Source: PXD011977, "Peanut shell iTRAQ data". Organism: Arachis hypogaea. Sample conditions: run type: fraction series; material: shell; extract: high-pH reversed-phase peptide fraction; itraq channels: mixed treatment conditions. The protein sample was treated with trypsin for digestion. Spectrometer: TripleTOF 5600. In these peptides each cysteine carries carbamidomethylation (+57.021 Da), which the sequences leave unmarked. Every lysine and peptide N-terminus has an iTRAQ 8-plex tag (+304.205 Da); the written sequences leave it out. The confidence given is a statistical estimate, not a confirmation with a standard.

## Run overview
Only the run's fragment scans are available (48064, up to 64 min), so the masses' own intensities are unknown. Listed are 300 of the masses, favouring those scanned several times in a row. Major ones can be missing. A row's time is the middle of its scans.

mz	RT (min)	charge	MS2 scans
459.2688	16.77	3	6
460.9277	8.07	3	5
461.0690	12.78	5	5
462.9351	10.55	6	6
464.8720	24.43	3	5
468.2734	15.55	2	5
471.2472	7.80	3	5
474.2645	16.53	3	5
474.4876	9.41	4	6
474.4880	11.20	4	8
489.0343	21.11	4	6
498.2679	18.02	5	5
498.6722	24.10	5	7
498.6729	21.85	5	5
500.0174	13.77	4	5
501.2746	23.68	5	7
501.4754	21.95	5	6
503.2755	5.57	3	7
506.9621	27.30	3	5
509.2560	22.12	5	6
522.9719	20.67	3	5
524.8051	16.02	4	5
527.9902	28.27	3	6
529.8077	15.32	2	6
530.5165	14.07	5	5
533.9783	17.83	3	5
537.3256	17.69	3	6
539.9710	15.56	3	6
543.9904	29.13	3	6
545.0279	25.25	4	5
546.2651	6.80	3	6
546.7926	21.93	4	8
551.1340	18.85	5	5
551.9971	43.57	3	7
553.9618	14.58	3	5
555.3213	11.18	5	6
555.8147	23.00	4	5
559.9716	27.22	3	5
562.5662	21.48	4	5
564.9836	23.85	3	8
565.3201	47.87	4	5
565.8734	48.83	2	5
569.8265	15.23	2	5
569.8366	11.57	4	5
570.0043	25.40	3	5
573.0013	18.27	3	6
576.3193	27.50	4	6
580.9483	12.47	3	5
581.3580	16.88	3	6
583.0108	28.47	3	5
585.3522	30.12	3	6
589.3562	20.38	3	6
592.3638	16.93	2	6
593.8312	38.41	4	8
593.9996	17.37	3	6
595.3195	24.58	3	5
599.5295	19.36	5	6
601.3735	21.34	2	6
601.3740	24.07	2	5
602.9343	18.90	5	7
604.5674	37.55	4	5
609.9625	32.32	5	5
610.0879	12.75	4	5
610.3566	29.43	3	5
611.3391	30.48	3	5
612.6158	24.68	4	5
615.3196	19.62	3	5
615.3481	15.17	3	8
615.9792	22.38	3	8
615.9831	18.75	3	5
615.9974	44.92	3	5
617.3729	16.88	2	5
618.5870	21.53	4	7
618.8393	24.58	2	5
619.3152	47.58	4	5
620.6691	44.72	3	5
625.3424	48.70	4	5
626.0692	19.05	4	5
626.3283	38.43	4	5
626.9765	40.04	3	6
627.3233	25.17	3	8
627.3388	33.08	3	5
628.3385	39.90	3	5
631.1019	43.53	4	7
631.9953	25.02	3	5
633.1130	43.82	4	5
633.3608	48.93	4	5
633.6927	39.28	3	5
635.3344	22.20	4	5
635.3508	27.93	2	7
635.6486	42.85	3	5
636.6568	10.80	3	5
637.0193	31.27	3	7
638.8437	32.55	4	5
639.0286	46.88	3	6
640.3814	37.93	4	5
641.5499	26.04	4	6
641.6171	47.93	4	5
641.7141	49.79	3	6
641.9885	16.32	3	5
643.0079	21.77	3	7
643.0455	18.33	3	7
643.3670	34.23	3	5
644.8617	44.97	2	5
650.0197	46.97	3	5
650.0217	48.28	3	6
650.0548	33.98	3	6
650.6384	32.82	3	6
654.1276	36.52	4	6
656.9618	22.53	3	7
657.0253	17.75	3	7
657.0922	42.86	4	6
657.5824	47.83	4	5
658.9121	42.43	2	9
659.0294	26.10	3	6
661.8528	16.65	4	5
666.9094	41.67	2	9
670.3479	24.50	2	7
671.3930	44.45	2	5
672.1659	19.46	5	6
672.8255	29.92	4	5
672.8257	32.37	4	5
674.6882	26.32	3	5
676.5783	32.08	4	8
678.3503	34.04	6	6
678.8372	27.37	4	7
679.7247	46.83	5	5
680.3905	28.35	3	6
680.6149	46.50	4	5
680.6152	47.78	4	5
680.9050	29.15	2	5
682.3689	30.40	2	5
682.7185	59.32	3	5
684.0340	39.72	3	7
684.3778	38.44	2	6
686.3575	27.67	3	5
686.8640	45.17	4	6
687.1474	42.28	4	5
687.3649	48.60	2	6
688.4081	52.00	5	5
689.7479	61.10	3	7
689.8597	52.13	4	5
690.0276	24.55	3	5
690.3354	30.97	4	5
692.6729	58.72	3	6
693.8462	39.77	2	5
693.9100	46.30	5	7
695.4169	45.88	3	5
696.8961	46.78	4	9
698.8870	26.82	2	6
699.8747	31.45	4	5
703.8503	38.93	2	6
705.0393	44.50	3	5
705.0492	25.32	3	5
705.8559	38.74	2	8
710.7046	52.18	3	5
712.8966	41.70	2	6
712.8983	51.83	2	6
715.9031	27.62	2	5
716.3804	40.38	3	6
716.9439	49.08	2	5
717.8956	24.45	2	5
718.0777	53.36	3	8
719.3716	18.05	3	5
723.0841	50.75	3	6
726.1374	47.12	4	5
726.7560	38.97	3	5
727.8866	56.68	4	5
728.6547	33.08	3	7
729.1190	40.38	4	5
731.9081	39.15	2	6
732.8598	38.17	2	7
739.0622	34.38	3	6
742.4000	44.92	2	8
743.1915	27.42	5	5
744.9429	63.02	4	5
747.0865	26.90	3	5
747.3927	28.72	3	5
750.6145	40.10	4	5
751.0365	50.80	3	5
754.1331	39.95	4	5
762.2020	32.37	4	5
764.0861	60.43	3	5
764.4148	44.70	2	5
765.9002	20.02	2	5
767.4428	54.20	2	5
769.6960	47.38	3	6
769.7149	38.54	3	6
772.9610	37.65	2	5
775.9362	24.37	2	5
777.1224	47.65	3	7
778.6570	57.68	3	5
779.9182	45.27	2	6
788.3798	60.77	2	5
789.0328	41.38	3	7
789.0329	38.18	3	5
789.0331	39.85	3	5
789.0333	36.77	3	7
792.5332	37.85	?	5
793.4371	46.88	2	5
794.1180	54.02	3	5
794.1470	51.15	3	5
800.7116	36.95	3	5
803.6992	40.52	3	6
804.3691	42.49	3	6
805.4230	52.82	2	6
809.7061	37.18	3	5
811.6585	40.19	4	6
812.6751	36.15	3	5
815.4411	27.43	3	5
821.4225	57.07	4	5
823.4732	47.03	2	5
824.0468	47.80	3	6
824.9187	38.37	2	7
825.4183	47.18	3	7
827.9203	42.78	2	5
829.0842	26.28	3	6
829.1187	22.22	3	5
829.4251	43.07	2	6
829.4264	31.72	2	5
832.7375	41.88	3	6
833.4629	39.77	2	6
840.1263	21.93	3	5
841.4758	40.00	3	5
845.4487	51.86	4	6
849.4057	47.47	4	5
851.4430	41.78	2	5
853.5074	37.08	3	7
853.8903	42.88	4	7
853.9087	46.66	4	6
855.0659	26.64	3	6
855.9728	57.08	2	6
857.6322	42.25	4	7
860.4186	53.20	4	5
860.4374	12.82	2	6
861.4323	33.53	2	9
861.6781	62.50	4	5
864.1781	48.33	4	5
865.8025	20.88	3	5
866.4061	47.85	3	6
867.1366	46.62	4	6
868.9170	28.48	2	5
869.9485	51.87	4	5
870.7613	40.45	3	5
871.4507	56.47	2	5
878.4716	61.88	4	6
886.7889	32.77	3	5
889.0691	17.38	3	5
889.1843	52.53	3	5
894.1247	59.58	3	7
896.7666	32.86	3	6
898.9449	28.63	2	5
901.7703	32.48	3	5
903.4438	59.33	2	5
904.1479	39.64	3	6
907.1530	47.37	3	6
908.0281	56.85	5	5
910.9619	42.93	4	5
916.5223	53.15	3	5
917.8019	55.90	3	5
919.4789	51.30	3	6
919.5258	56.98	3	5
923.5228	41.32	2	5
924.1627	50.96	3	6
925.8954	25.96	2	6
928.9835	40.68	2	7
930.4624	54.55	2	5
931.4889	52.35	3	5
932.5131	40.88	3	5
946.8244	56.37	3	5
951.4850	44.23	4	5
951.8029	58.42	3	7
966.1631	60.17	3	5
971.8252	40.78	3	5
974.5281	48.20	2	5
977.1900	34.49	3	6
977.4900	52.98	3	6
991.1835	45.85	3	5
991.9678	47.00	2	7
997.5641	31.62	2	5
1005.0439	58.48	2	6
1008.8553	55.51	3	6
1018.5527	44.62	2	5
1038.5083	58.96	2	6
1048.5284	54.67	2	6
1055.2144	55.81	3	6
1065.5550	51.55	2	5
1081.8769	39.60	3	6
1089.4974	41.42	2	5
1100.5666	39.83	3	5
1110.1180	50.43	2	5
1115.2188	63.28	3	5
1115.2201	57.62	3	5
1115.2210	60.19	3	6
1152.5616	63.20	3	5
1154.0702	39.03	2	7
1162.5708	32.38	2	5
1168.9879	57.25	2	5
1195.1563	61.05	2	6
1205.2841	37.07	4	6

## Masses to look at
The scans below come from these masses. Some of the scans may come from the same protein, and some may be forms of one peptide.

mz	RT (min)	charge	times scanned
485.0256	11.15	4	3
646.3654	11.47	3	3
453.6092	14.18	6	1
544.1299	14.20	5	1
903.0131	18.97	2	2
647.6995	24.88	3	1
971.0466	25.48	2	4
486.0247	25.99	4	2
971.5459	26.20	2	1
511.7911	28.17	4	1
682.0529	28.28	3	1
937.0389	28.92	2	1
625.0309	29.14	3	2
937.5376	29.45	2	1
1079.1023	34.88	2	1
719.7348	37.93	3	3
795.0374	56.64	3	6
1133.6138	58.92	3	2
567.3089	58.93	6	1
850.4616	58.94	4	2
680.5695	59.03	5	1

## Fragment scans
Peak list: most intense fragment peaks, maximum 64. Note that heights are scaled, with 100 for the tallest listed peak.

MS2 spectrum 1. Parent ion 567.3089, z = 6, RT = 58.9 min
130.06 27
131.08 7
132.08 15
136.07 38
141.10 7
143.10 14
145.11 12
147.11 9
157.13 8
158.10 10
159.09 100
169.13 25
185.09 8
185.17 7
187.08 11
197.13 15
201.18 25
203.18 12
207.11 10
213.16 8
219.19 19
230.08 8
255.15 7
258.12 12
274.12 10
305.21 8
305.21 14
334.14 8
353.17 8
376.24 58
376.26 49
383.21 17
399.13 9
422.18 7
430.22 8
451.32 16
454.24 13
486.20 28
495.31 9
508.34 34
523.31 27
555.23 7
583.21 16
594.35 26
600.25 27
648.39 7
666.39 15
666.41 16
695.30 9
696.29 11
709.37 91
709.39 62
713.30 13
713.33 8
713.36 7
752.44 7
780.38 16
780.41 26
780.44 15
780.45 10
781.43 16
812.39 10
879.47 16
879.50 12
Assignments:
451.32: y1
508.34: y2
666.41: y4
376.26: b1
523.31: b2
594.35: b3
709.37: b4
780.41: b5
879.50: b6
648.39: y4-H2O
495.31: a2
486.20: int. PSWD
136.07: Imm-Y
159.09: Imm-W
305.21: whole tag
Match: AFADAVPSWDNIVIAYEPVWAIGTGK
Reliability: 90%
Alternative assignments: n/a

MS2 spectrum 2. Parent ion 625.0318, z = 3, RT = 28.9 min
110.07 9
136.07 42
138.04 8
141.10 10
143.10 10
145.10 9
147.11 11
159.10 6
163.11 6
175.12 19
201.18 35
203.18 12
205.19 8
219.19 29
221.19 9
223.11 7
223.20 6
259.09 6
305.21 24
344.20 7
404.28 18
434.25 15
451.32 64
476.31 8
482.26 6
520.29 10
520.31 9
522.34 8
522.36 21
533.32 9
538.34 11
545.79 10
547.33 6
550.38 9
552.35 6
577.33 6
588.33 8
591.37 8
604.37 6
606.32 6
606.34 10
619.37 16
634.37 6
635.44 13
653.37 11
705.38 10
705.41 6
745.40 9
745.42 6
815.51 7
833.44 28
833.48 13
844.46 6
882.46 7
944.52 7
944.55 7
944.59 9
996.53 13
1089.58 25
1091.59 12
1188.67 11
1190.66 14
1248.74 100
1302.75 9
Assignments:
451.32: y1
522.36: y2
635.44: y3
434.25: b1
606.34: b3
705.41: b4
833.48: b5
996.53: b6
588.33: b3-H2O
1091.59: b7-H2O
619.37: precursor-NH3^3+
136.07: Imm-Y
Match: EATVQYLELAK
Reliability: 99%
Alternative assignments: n/a

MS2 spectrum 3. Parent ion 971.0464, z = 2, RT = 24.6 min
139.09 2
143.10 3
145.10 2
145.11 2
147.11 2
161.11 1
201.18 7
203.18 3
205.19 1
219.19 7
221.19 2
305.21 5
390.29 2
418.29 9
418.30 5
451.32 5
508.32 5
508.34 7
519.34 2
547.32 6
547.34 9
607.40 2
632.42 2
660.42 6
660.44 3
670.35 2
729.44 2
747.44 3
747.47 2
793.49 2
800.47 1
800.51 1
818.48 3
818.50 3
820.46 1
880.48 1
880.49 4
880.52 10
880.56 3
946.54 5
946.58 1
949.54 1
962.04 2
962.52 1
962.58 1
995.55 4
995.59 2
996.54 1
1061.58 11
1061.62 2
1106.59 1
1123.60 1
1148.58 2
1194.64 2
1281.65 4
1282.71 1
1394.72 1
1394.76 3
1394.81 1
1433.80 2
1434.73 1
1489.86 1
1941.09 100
Assignments:
451.32: y1
508.34: y2
607.40: y3
793.49: y4
880.52: y5
995.55: y6
1123.60: y7
1194.64: y8
1281.65: y9
1394.76: y10
418.29: b1
547.34: b2
660.42: b3
747.47: b4
818.50: b5
946.54: b6
1061.58: b7
1106.59: y7-NH3
729.44: b4-H2O
800.47: b5-H2O
390.29: a1
519.34: a2
632.42: a3
962.04: precursor-H2O^2+
962.52: precursor-NH3^2+
1941.09: precursor
305.21: whole tag
Match: IEISAQN(+0.98)SWVGK
Reliability: 99%
Alternative assignments: n/a

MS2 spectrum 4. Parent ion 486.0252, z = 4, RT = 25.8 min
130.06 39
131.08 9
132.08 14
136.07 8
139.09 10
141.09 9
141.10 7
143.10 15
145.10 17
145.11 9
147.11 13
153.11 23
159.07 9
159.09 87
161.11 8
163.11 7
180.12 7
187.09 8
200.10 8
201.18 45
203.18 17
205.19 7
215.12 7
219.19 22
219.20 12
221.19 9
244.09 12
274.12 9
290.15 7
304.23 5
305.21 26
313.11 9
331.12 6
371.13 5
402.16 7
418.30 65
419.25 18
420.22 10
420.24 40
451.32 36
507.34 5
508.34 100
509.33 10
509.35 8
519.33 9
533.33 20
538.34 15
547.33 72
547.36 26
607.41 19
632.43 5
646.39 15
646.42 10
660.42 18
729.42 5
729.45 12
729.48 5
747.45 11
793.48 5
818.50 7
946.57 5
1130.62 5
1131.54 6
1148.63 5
The same neutral mass as scan 3, in a different charge state. The peaks in common include that scan's b2, b3, b4, b5, y1, y2, y3 and y4.
Assignments:
451.32: y1
508.34: y2
607.41: y3
793.48: y4
418.30: b1
547.33: b2
660.42: b3
747.45: b4
818.50: b5
946.57: b6
1148.63: b8
729.45: b4-H2O
1130.62: b8-H2O
632.43: a3
200.10: int. AQ
244.09: int. QN(+0.98)
274.12: int. SW
331.12: int. QN(+0.98)S
402.16: int. SAQN(+0.98)
159.09: Imm-W
305.21: whole tag
Match: IEISAQN(+0.98)SWVGK
Reliability: 70%
Alternative assignments: IEISAQ(+0.98)NSWVGK [20%]; IEISAQNSWVGK as its M+1 isotope [5%]

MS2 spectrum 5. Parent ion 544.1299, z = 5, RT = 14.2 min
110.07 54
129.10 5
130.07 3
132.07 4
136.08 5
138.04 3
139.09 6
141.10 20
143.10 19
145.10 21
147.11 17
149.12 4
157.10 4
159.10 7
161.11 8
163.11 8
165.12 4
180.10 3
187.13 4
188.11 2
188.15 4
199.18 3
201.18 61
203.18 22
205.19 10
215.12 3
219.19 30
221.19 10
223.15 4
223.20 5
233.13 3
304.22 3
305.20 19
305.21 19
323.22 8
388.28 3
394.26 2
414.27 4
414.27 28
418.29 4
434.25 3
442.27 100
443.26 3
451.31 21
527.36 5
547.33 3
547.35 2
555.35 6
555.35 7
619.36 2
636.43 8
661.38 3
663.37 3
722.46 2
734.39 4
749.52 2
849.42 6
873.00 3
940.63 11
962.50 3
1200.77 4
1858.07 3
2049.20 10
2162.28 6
Assignments:
451.31: y1
940.63: y3
527.36: y4^2+
1200.77: y5
2049.20: y10
2162.28: y11
442.27: b1
555.35: b2
414.27: a1
734.39: int. GEKD
110.07: Imm-H
305.21: whole tag
Match: HIIGEKDDFIGKK
Reliability: 99%
Alternative assignments: n/a

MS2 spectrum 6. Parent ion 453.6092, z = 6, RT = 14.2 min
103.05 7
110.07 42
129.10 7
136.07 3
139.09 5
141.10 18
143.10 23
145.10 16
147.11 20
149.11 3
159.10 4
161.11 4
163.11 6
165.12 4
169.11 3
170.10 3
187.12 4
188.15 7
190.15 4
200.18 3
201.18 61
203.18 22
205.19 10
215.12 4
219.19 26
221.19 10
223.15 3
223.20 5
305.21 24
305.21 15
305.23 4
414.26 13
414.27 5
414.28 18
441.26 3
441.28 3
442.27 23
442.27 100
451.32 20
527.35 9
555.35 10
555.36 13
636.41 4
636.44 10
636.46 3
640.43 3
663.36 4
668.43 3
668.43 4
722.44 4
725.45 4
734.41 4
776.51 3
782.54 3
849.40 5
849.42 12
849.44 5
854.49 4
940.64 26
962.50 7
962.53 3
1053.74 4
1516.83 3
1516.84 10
Same neutral mass as scan 5, at another charge and at about the same time. Shared peaks include scan 5's b1, b2, y1 and y3.
Assignments:
451.32: y1
940.64: y3
1053.74: y4
442.27: b1
555.36: b2
668.43: b3
725.45: b4
854.49: b5
1516.84: b8
414.28: a1
527.35: a2
640.43: a3
663.36: int. KDD
110.07: Imm-H
Match: HIIGEKDDFIGKK
Reliability: 99%
Alternative assignments: n/a

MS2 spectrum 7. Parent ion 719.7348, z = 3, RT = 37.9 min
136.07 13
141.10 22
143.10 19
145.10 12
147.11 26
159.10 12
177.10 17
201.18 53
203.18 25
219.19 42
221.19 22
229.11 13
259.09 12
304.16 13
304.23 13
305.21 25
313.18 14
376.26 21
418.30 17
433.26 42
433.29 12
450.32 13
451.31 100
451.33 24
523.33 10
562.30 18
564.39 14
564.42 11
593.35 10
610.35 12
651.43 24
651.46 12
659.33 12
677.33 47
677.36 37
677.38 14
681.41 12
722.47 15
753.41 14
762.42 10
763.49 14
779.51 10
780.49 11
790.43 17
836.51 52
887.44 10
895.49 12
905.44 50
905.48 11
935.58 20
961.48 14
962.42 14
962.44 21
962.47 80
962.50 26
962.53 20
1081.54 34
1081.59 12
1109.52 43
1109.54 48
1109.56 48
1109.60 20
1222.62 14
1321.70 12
Assignments:
451.31: y1
651.43: y3
722.47: y4
779.51: y5
836.51: y6
935.58: y7
562.30: b2
790.43: b4
905.44: b5
962.47: b6
1109.54: b7
1222.62: b8
1321.70: b9
659.33: b3-H2O
887.44: b5-H2O
762.42: a4
1081.54: a7
Match: QEDIDGFLVGGASLK
Reliability: 99%
Alternative assignments: n/a

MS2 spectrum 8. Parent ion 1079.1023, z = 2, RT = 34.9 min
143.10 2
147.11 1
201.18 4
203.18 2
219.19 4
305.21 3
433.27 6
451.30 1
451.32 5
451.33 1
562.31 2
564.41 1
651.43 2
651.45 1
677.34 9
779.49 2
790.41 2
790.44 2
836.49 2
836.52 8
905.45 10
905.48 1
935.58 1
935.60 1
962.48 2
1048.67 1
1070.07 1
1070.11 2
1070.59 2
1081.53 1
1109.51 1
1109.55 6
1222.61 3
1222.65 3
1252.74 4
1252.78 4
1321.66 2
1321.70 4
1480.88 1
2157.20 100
Same neutral mass as scan 7, at another charge, but 3 min earlier. The peaks in common include that scan's b7, b8, b9, y1, y3, y5, y6 and y7.
Assignments:
451.32: y1
564.41: y2
651.43: y3
779.49: y5
836.52: y6
935.58: y7
1048.67: y8
1252.74: y10
1480.88: y12
433.27: b1
562.31: b2
677.34: b3
790.44: b4
905.45: b5
962.48: b6
1109.55: b7
1222.61: b8
1321.70: b9
1070.11: precursor-H2O^2+
1070.59: precursor-NH3^2+
2157.20: precursor
Match: QEDIDGFLVGGASLK
Reliability: 99%
Alternative assignments: n/a

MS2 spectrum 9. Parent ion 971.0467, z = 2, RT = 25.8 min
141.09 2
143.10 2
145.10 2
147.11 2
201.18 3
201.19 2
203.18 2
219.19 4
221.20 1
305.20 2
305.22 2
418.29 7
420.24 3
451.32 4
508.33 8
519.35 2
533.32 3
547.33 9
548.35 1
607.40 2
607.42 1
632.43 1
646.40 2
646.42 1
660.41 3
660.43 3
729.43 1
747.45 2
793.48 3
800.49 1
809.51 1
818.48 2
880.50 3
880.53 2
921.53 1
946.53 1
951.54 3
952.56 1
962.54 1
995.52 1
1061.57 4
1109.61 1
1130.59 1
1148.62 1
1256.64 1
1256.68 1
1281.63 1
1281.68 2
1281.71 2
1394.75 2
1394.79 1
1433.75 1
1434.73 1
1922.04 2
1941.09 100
Same precursor as scan 3. Recurring here: scan 3's b5, b7, y1, y2, y3, y4, y5 and y10.
Assignments:
451.32: y1
508.33: y2
607.40: y3
793.48: y4
880.53: y5
1281.68: y9
1394.75: y10
418.29: b1
547.33: b2
660.43: b3
747.45: b4
818.48: b5
1061.57: b7
1148.62: b8
1433.75: b10
800.49: b5-H2O
1130.59: b8-H2O
519.35: a2
632.43: a3
962.54: precursor-NH3^2+
1941.09: precursor
Match: IEISAQN(+0.98)SWVGK
Reliability: 75%
Alternative assignments: IEISAQ(+0.98)NSWVGK [25%]
Same sequence; the site is what is uncertain.

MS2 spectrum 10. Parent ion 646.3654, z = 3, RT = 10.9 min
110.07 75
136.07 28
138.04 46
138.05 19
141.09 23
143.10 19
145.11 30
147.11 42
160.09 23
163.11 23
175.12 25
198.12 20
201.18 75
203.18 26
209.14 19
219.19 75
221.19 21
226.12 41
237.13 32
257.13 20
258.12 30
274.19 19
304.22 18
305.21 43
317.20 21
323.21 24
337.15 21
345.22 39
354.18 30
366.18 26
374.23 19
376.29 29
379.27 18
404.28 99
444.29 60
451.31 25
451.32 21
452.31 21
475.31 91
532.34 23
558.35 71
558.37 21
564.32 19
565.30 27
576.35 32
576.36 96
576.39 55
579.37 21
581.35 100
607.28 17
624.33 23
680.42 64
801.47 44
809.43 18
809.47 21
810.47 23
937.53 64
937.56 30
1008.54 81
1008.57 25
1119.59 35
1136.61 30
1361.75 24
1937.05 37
Assignments:
175.12: y1
274.19: y2
345.22: y3
444.29: y4
581.35: y5
680.42: y6
809.47: y7
937.53: y8
1008.57: y9
1136.61: y10
1361.75: y12
404.28: b1
475.31: b2
576.36: b3
801.47: b5
564.32: y5-NH3
1119.59: y10-NH3
624.33: y11-NH3^2+
558.35: b3-H2O
376.29: a1
198.12: int. PQ-CO
226.12: int. PQ
354.18: int. PQQ
110.07: Imm-H
Match: VATPQQAQEVHVAVR
Reliability: 99%
Alternative assignments: n/a

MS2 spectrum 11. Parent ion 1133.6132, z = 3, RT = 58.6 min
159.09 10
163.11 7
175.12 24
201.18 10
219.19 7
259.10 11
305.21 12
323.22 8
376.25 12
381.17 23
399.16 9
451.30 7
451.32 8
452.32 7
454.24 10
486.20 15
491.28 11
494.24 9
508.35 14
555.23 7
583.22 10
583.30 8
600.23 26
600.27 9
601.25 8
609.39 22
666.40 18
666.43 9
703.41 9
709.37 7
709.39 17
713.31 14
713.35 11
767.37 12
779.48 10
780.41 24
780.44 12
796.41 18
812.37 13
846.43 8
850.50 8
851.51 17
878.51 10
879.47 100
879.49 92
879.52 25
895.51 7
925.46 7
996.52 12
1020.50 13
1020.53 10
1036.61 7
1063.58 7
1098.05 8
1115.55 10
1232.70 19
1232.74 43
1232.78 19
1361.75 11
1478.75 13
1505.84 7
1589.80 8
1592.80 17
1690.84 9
Same neutral mass as scan 1, in a different charge state and at about the same time. Recurring here: scan 1's b1, b5, b6, y1, y2 and y4.
Assignments:
451.32: y1
508.35: y2
609.39: y3
666.40: y4
779.48: y5
1036.61: y7
1232.74: y9
1361.75: y10
376.25: b1
709.39: b4
780.41: b5
879.49: b6
1063.58: b8
1478.75: b11
1690.84: b13
895.51: y14-H2O^2+
486.20: int. PSWD
159.09: Imm-W
Match: AFADAVPSWDNIVIAYEPVWAIGTGK
Reliability: 99%
Alternative assignments: n/a

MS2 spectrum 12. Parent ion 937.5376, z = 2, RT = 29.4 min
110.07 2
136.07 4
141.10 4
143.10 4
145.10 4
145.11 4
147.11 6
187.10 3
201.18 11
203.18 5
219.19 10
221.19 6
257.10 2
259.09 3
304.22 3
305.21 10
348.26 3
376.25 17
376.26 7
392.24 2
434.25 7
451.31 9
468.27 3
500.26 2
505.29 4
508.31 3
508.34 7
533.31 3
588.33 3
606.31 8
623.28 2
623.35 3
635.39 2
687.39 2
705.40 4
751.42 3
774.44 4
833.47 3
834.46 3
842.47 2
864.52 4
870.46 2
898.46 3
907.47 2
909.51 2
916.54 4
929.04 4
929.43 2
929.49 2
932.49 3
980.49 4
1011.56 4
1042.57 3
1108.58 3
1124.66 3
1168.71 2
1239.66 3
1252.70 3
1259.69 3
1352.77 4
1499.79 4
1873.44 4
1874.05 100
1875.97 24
Assignments:
451.31: y1
434.25: b1
505.29: b2
705.40: b4
833.47: b5
588.33: b3-H2O
687.39: b4-H2O
136.07: Imm-Y
Match: EATVQYLELAK as its M+1 isotope
Reliability: 35%
Alternative assignments: EATVQ(+0.98)YLELAK [25%]
The 1 Da shift has two readings: isotope or deamidation.

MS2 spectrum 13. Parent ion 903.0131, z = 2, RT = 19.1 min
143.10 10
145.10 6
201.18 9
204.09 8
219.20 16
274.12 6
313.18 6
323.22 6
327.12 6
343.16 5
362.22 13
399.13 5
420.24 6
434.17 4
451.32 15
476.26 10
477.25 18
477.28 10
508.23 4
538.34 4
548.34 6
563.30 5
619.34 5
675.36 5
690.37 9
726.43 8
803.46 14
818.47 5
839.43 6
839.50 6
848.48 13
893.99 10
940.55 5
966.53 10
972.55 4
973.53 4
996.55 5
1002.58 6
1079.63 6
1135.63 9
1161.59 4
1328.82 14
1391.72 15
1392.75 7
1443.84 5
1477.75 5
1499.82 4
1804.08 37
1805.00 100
Assignments:
451.32: y1
538.34: y2
726.43: y4
839.50: y5
1002.58: y6
690.37: b4
803.46: b5
966.53: b6
563.30: a3
Match: GNN(+0.98)VLYISTSK
Reliability: 55%
Alternative assignments: GN(+0.98)NVLYISTSK [40%]
Same sequence; the site is what is uncertain.

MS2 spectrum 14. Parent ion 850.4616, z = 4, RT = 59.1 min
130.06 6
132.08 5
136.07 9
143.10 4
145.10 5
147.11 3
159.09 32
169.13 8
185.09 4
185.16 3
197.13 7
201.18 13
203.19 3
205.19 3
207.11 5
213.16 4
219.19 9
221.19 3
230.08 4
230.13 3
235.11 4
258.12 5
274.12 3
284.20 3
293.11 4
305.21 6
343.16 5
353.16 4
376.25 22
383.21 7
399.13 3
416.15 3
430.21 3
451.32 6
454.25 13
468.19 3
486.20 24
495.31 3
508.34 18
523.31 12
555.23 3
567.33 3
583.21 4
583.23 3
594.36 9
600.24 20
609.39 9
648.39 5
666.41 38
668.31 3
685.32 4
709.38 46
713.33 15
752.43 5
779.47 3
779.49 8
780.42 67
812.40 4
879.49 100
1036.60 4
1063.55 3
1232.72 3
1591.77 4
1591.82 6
The same neutral mass as scan 11, at another charge. The peaks in common include that scan's b5, b6, y1, y2, y3, y4, y5 and y7.
Assignments:
451.32: y1
508.34: y2
609.39: y3
666.41: y4
779.49: y5
1036.60: y7
1232.72: y9
376.25: b1
523.31: b2
594.36: b3
709.38: b4
780.42: b5
879.49: b6
1591.82: b12
648.39: y4-H2O
752.43: a5
169.13: int. VP-CO
185.09: int. PS
185.16: int. IV-CO
197.13: int. VP
207.11: int. AY-CO
213.16: int. IV
230.08: int. DN
230.13: int. WA-CO
235.11: int. AY
258.12: int. WA
274.12: int. SW
284.20: int. VIA
293.11: int. YE
383.21: int. PVW
454.25: int. PVWA
486.20: int. PSWD
567.33: int. PVWAI
600.24: int. PSWDN
713.33: int. PSWDNI
136.07: Imm-Y
159.09: Imm-W
305.21: whole tag
Match: AFADAVPSWDNIVIAYEPVWAIGTGK
Reliability: 99%
Alternative assignments: n/a

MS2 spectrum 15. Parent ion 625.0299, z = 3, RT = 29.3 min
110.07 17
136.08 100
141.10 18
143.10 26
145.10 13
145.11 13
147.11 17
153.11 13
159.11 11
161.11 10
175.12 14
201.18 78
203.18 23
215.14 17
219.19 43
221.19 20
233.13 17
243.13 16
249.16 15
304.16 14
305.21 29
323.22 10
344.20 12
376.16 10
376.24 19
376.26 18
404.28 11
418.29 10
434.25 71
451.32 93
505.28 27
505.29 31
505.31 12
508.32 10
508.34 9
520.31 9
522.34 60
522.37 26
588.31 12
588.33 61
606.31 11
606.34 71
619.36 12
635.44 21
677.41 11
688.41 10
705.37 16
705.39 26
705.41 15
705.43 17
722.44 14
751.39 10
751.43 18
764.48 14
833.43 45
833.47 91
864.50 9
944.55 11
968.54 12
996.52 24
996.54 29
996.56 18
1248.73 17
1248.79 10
The same precursor as scan 2 and at about the same time. The peaks in common include scan 2's b1, b3, b4, b5, b6, y1 and y3.
Assignments:
451.32: y1
635.44: y3
764.48: y4
434.25: b1
505.29: b2
606.34: b3
705.41: b4
833.47: b5
996.54: b6
588.33: b3-H2O
677.41: a4
968.54: a6
619.36: precursor-NH3^3+
136.08: Imm-Y
305.21: whole tag
Match: EATVQYLELAK
Reliability: 99%
Alternative assignments: n/a

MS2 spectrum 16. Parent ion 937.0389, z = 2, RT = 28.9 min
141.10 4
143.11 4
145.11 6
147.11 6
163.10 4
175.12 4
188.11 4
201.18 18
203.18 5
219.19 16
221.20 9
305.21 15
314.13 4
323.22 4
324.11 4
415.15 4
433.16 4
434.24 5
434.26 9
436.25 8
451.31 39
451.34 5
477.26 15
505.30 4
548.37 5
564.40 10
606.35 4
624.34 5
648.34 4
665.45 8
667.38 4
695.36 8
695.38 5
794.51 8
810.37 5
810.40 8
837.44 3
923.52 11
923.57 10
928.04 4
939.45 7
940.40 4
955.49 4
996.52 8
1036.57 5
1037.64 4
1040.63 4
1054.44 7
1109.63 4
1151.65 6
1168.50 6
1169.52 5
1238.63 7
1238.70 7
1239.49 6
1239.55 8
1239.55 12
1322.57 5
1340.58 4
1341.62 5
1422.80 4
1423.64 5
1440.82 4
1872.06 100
The same neutral mass as scan 15, at another charge and at about the same time. Shared peaks include scan 15's b1, b2, b3, b6 and y1.
Assignments:
451.31: y1
1040.63: y6
434.26: b1
505.30: b2
606.35: b3
996.52: b6
1109.63: b7
1422.80: b10
1151.65: y7-NH3
928.04: precursor-H2O^2+
Match: EATVQYLELAK
Reliability: 98%
Alternative assignments: n/a

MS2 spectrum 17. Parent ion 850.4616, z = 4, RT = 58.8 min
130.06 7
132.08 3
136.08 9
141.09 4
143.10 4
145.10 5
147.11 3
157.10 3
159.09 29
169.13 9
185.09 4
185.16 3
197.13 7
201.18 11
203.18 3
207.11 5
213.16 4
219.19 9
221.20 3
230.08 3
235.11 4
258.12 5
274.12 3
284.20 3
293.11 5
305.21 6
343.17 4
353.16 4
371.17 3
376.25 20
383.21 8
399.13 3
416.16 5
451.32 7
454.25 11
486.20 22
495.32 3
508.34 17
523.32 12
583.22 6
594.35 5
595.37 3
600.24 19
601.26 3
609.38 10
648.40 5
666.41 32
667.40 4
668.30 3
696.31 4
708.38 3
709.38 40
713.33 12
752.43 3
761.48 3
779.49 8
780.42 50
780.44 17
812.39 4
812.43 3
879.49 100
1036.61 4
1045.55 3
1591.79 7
Same precursor as scan 14 and at about the same time. Recurring here: that scan's b6, b12, y1, y2, y3, y4, y5 and y7.
Assignments:
451.32: y1
508.34: y2
609.38: y3
666.41: y4
779.49: y5
1036.61: y7
376.25: b1
523.32: b2
594.35: b3
709.38: b4
780.42: b5
879.49: b6
1591.79: b12
648.40: y4-H2O
761.48: y5-H2O
1045.55: b8-H2O
495.32: a2
157.10: int. PS-CO
169.13: int. VP-CO
185.09: int. PS
185.16: int. IV-CO
197.13: int. VP
207.11: int. AY-CO
213.16: int. IV
230.08: int. DN
235.11: int. AY
258.12: int. WA
293.11: int. YE
383.21: int. PVW
416.16: int. WDN
600.24: int. PSWDN
136.08: Imm-Y
159.09: Imm-W
Match: AFADAVPSWDNIVIAYEPVWAIGTGK
Reliability: 99%
Alternative assignments: n/a

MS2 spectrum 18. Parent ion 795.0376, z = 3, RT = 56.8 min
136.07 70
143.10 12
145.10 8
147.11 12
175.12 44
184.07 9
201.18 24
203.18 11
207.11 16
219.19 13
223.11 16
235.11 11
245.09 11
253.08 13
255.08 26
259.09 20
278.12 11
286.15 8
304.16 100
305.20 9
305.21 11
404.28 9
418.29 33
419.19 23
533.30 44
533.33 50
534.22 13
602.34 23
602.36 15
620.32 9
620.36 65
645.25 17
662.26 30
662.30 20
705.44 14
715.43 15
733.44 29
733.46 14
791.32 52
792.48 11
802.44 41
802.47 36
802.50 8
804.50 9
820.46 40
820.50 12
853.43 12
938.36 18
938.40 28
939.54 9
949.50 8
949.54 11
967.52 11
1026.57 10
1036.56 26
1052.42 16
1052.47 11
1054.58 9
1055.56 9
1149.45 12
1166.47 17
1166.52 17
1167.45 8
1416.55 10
Assignments: none made
Match: no confident match

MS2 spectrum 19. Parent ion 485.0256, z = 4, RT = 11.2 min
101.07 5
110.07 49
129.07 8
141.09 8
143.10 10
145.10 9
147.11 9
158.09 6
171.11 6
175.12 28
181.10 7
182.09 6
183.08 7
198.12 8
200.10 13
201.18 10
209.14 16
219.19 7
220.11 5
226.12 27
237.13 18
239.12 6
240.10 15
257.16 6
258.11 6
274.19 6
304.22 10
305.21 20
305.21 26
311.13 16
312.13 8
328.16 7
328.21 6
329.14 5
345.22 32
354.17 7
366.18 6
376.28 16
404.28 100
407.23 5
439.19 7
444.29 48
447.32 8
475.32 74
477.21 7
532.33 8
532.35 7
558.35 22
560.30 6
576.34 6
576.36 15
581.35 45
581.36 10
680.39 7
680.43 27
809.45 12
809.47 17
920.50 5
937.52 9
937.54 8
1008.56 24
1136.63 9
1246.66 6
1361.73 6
The same neutral mass as scan 10, at another charge and at about the same time. Recurring here: scan 10's y4, y5, y6, y7, y8, y9, y10 and y12.
Assignments:
175.12: y1
274.19: y2
345.22: y3
444.29: y4
581.35: y5
680.43: y6
809.47: y7
937.52: y8
1008.56: y9
1136.63: y10
1361.73: y12
404.28: b1
475.32: b2
576.36: b3
158.09: y1-NH3
257.16: y2-NH3
920.50: y8-NH3
560.30: y10-NH3^2+
1246.66: y11-H2O
558.35: b3-H2O
376.28: a1
447.32: a2
171.11: int. VA
198.12: int. PQ-CO
200.10: int. QA
209.14: int. VH-CO
226.12: int. PQ
237.13: int. VH
240.10: int. QE-H2O
258.11: int. QE
311.13: int. AQE-H2O
328.16: int. QQA
329.14: int. AQE
354.17: int. PQQ
101.07: Imm-Q
110.07: Imm-H
305.21: whole tag
Match: VATPQQAQEVHVAVR
Reliability: 99%
Alternative assignments: n/a

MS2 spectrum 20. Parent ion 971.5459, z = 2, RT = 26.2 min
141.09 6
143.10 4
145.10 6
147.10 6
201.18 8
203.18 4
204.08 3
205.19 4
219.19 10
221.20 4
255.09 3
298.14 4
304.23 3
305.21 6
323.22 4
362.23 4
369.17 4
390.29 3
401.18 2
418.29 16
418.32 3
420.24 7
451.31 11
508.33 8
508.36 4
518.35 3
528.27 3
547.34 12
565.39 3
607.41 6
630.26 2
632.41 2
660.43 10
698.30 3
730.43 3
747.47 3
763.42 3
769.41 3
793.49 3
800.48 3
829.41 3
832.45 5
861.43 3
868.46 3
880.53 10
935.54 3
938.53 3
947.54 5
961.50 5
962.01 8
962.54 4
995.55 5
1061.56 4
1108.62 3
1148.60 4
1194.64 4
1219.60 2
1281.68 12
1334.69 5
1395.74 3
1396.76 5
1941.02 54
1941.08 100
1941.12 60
Assignments:
451.31: y1
508.33: y2
607.41: y3
793.49: y4
880.53: y5
995.55: y6
1194.64: y8
1281.68: y9
418.29: b1
547.34: b2
660.43: b3
747.47: b4
1061.56: b7
1148.60: b8
1334.69: b9
800.48: b5-H2O
962.54: precursor-NH3^2+
305.21: whole tag
Match: IEISAQN(+0.98)SWVGK as its M+1 isotope
Reliability: 55%
Alternative assignments: IEISAQ(+0.98)NSWVGK as its M+1 isotope [35%]

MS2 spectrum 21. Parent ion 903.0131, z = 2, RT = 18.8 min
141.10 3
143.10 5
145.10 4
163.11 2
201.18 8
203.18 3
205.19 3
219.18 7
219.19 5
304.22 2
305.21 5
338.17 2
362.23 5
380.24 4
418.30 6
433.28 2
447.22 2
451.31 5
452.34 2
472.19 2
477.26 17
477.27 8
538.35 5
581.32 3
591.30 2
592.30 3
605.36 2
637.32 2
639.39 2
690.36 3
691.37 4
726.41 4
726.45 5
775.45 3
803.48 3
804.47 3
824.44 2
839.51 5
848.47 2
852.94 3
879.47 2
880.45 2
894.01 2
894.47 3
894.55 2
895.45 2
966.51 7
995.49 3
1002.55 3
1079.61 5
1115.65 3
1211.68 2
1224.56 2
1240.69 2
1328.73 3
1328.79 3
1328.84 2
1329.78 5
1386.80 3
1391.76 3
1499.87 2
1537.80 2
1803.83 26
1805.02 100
Assignments:
451.31: y1
538.35: y2
639.39: y3
726.41: y4
839.51: y5
1115.65: y7
1328.79: y9
362.23: b1
477.26: b2
591.30: b3
690.36: b4
966.51: b6
1079.61: b7
894.01: precursor-H2O^2+
1805.02: precursor
305.21: whole tag
Match: GN(+0.98)NVLYISTSK
Reliability: 99%
Alternative assignments: n/a

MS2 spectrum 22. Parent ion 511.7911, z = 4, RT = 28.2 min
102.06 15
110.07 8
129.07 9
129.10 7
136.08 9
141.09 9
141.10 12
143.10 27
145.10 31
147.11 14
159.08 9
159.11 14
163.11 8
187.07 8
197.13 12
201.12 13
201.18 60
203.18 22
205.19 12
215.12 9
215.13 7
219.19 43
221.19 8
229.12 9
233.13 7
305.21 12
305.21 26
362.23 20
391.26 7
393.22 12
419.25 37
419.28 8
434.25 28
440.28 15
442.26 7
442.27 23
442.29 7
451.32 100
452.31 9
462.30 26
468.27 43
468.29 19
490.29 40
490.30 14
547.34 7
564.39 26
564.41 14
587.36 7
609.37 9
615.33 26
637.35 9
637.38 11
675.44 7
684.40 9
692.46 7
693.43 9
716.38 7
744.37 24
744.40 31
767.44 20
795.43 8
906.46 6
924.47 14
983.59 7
Assignments:
451.32: y1
564.41: y2
692.46: y3
362.23: b1
419.25: b2
490.29: b3
637.35: b4
795.43: b6
924.47: b7
675.44: y3-NH3
906.46: b7-H2O
391.26: a2
462.30: a3
102.06: Imm-E
305.21: whole tag
Match: GGAFTGEISVEQLK
Reliability: 99%
Alternative assignments: n/a

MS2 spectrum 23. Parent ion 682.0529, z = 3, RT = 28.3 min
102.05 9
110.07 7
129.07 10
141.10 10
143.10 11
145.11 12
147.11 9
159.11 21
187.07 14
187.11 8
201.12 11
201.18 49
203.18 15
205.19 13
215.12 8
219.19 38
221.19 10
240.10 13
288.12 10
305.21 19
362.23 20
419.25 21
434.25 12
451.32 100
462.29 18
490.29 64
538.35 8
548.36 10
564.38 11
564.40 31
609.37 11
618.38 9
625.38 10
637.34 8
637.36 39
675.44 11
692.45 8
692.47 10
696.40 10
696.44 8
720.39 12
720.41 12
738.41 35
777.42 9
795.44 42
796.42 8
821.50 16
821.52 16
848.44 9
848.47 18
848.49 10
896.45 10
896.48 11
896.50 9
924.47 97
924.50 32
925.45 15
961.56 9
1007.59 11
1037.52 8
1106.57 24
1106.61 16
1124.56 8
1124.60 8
Same neutral mass as scan 22, at another charge and at about the same time. Recurring here: scan 22's b2, b3, b4, b6, b7, y1, y2 and y3.
Assignments:
451.32: y1
564.40: y2
692.47: y3
821.50: y4
1007.59: y6
625.38: y8^2+
362.23: b1
419.25: b2
490.29: b3
637.36: b4
738.41: b5
795.44: b6
924.47: b7
1124.60: b9
675.44: y3-NH3
720.39: b5-H2O
777.42: b6-H2O
1106.57: b9-H2O
609.37: a4
896.48: a7
129.07: int. GA
159.11: int. SV-CO
187.07: int. GE
187.11: int. SV
201.12: int. IS
288.12: int. TGE
102.05: Imm-E
Match: GGAFTGEISVEQLK
Reliability: 99%
Alternative assignments: n/a

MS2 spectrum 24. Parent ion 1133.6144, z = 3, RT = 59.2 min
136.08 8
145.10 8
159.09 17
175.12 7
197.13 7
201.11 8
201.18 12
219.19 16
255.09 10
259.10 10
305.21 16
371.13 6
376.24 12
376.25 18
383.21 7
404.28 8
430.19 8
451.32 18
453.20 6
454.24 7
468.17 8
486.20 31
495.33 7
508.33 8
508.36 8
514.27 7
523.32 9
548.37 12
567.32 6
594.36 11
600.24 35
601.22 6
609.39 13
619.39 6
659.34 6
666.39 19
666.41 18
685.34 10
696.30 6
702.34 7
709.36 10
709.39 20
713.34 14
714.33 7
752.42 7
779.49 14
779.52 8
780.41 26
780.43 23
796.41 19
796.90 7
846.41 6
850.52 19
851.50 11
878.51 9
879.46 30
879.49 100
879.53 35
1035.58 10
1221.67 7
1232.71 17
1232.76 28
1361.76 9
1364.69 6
Same precursor as scan 11. The peaks in common include scan 11's b4, b5, b6, y1, y3, y4, y5 and y10.
Assignments:
451.32: y1
508.33: y2
609.39: y3
666.41: y4
779.49: y5
850.52: y6
1232.71: y9
1361.76: y10
376.25: b1
523.32: b2
594.36: b3
709.39: b4
780.43: b5
879.49: b6
1364.69: b10
495.33: a2
851.50: a6
383.21: int. PVW
486.20: int. PSWD
600.24: int. PSWDN
136.08: Imm-Y
159.09: Imm-W
305.21: whole tag
Match: AFADAVPSWDNIVIAYEPVWAIGTGK
Reliability: 99%
Alternative assignments: n/a

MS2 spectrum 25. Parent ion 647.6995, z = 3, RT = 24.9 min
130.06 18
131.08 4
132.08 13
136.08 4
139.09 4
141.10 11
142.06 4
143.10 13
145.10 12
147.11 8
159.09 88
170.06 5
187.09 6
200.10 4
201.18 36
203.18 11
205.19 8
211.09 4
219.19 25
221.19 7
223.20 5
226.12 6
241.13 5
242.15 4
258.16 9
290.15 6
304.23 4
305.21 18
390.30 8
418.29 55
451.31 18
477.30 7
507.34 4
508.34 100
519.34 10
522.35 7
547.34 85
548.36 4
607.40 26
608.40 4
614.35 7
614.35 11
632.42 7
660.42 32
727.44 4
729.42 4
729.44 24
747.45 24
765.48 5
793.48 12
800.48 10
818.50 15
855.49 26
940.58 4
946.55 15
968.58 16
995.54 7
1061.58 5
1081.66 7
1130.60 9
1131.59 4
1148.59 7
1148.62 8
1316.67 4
The same neutral mass as scan 3, in a different charge state and at about the same time. Recurring here: scan 3's b5, b6, b7, y1, y2, y3, y4 and y6.
Assignments:
451.31: y1
508.34: y2
607.40: y3
793.48: y4
995.54: y6
418.29: b1
547.34: b2
660.42: b3
747.45: b4
818.50: b5
946.55: b6
1061.58: b7
1148.62: b8
729.44: b4-H2O
800.48: b5-H2O
1130.60: b8-H2O
1131.59: b8-NH3
1316.67: b9-H2O
390.30: a1
519.34: a2
632.42: a3
200.10: int. AQ
159.09: Imm-W
305.21: whole tag
Match: IEISAQN(+0.98)SWVGK
Reliability: 99%
Alternative assignments: n/a

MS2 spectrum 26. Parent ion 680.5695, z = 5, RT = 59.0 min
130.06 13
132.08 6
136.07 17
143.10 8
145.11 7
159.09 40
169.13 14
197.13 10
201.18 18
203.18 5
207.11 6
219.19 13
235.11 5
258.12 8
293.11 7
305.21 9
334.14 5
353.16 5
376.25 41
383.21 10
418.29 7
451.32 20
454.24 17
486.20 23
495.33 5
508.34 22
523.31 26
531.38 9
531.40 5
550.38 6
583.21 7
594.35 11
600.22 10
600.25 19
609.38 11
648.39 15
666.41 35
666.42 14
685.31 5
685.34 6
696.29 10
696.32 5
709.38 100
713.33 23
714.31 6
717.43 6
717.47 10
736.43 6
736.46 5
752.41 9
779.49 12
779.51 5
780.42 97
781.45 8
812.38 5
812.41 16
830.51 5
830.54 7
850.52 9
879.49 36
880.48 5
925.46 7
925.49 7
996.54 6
Same neutral mass as scan 1, at another charge and at about the same time. Recurring here: that scan's b2, b3, b4, b5, b6, y1, y2 and y4.
Assignments:
451.32: y1
508.34: y2
609.38: y3
666.41: y4
779.49: y5
850.52: y6
376.25: b1
523.31: b2
594.35: b3
709.38: b4
780.42: b5
879.49: b6
648.39: y4-H2O
169.13: int. VP-CO
197.13: int. VP
207.11: int. AY-CO
235.11: int. AY
258.12: int. WA
293.11: int. YE
334.14: int. FAD
383.21: int. PVW
454.24: int. PVWA
136.07: Imm-Y
159.09: Imm-W
Match: AFADAVPSWDNIVIAYEPVWAIGTGK
Reliability: 90%
Alternative assignments: n/a

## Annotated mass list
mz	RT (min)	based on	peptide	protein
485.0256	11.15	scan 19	VATPQQAQEVHVAVR	Triosephosphate isomerase (A0A445CR15)
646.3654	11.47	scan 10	VATPQQAQEVHVAVR	Triosephosphate isomerase (A0A445CR15)
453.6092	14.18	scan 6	HIIGEKDDFIGKK	Triosephosphate isomerase (A0A445CR15)
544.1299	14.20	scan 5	HIIGEKDDFIGKK	Triosephosphate isomerase (A0A445CR15)
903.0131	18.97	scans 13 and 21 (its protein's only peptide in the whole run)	GN(+0.98)NVLYISTSK	Sm domain-containing protein (A0A445C5C0) (rests on one peptide)
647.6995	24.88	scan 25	IEISAQN(+0.98)SWVGK	Triosephosphate isomerase (A0A445CR15)
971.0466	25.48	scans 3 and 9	IEISAQN(+0.98)SWVGK	Triosephosphate isomerase (A0A445CR15)
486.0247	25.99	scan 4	IEISAQN(+0.98)SWVGK (modification uncertain)	Triosephosphate isomerase (A0A445CR15)
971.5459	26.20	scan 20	IEISAQN(+0.98)SWVGK as its M+1 isotope (uncertain)	Triosephosphate isomerase (A0A445CR15)
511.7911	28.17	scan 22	GGAFTGEISVEQLK	Triosephosphate isomerase (A0A445CR15)
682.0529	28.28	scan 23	GGAFTGEISVEQLK	Triosephosphate isomerase (A0A445CR15)
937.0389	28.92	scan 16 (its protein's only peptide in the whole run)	EATVQYLELAK	NADP-dependent oxidoreductase domain-containing protein (A0A445AGM3) (rests on one peptide)
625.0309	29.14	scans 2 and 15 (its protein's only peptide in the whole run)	EATVQYLELAK	NADP-dependent oxidoreductase domain-containing protein (A0A445AGM3) (rests on one peptide)
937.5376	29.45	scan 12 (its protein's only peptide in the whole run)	EATVQYLELAK as its M+1 isotope (only a guess)	NADP-dependent oxidoreductase domain-containing protein (A0A445AGM3), if the peptide is right (rests on one peptide)
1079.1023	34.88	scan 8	QEDIDGFLVGGASLK	Triosephosphate isomerase (A0A445CR15)
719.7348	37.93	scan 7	QEDIDGFLVGGASLK	Triosephosphate isomerase (A0A445CR15)
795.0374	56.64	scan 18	not assigned	-
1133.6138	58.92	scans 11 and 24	AFADAVPSWDNIVIAYEPVWAIGTGK	Triosephosphate isomerase (A0A445CR15)
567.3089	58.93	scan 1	AFADAVPSWDNIVIAYEPVWAIGTGK	Triosephosphate isomerase (A0A445CR15)
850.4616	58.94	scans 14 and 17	AFADAVPSWDNIVIAYEPVWAIGTGK	Triosephosphate isomerase (A0A445CR15)
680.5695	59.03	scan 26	AFADAVPSWDNIVIAYEPVWAIGTGK	Triosephosphate isomerase (A0A445CR15)

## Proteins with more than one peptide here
- Scans 1, 3, 4, 5, 6, 7, 8, 9, 10, 11, 14, 17, 19, 20, 22, 23, 24, 25 and 26: 6 peptides of Triosephosphate isomerase (Ahy_A06g028368, A0A445CR15). These scans cover residues 121-146, 162-174, 211-251 and 285-299 of its 317 residues.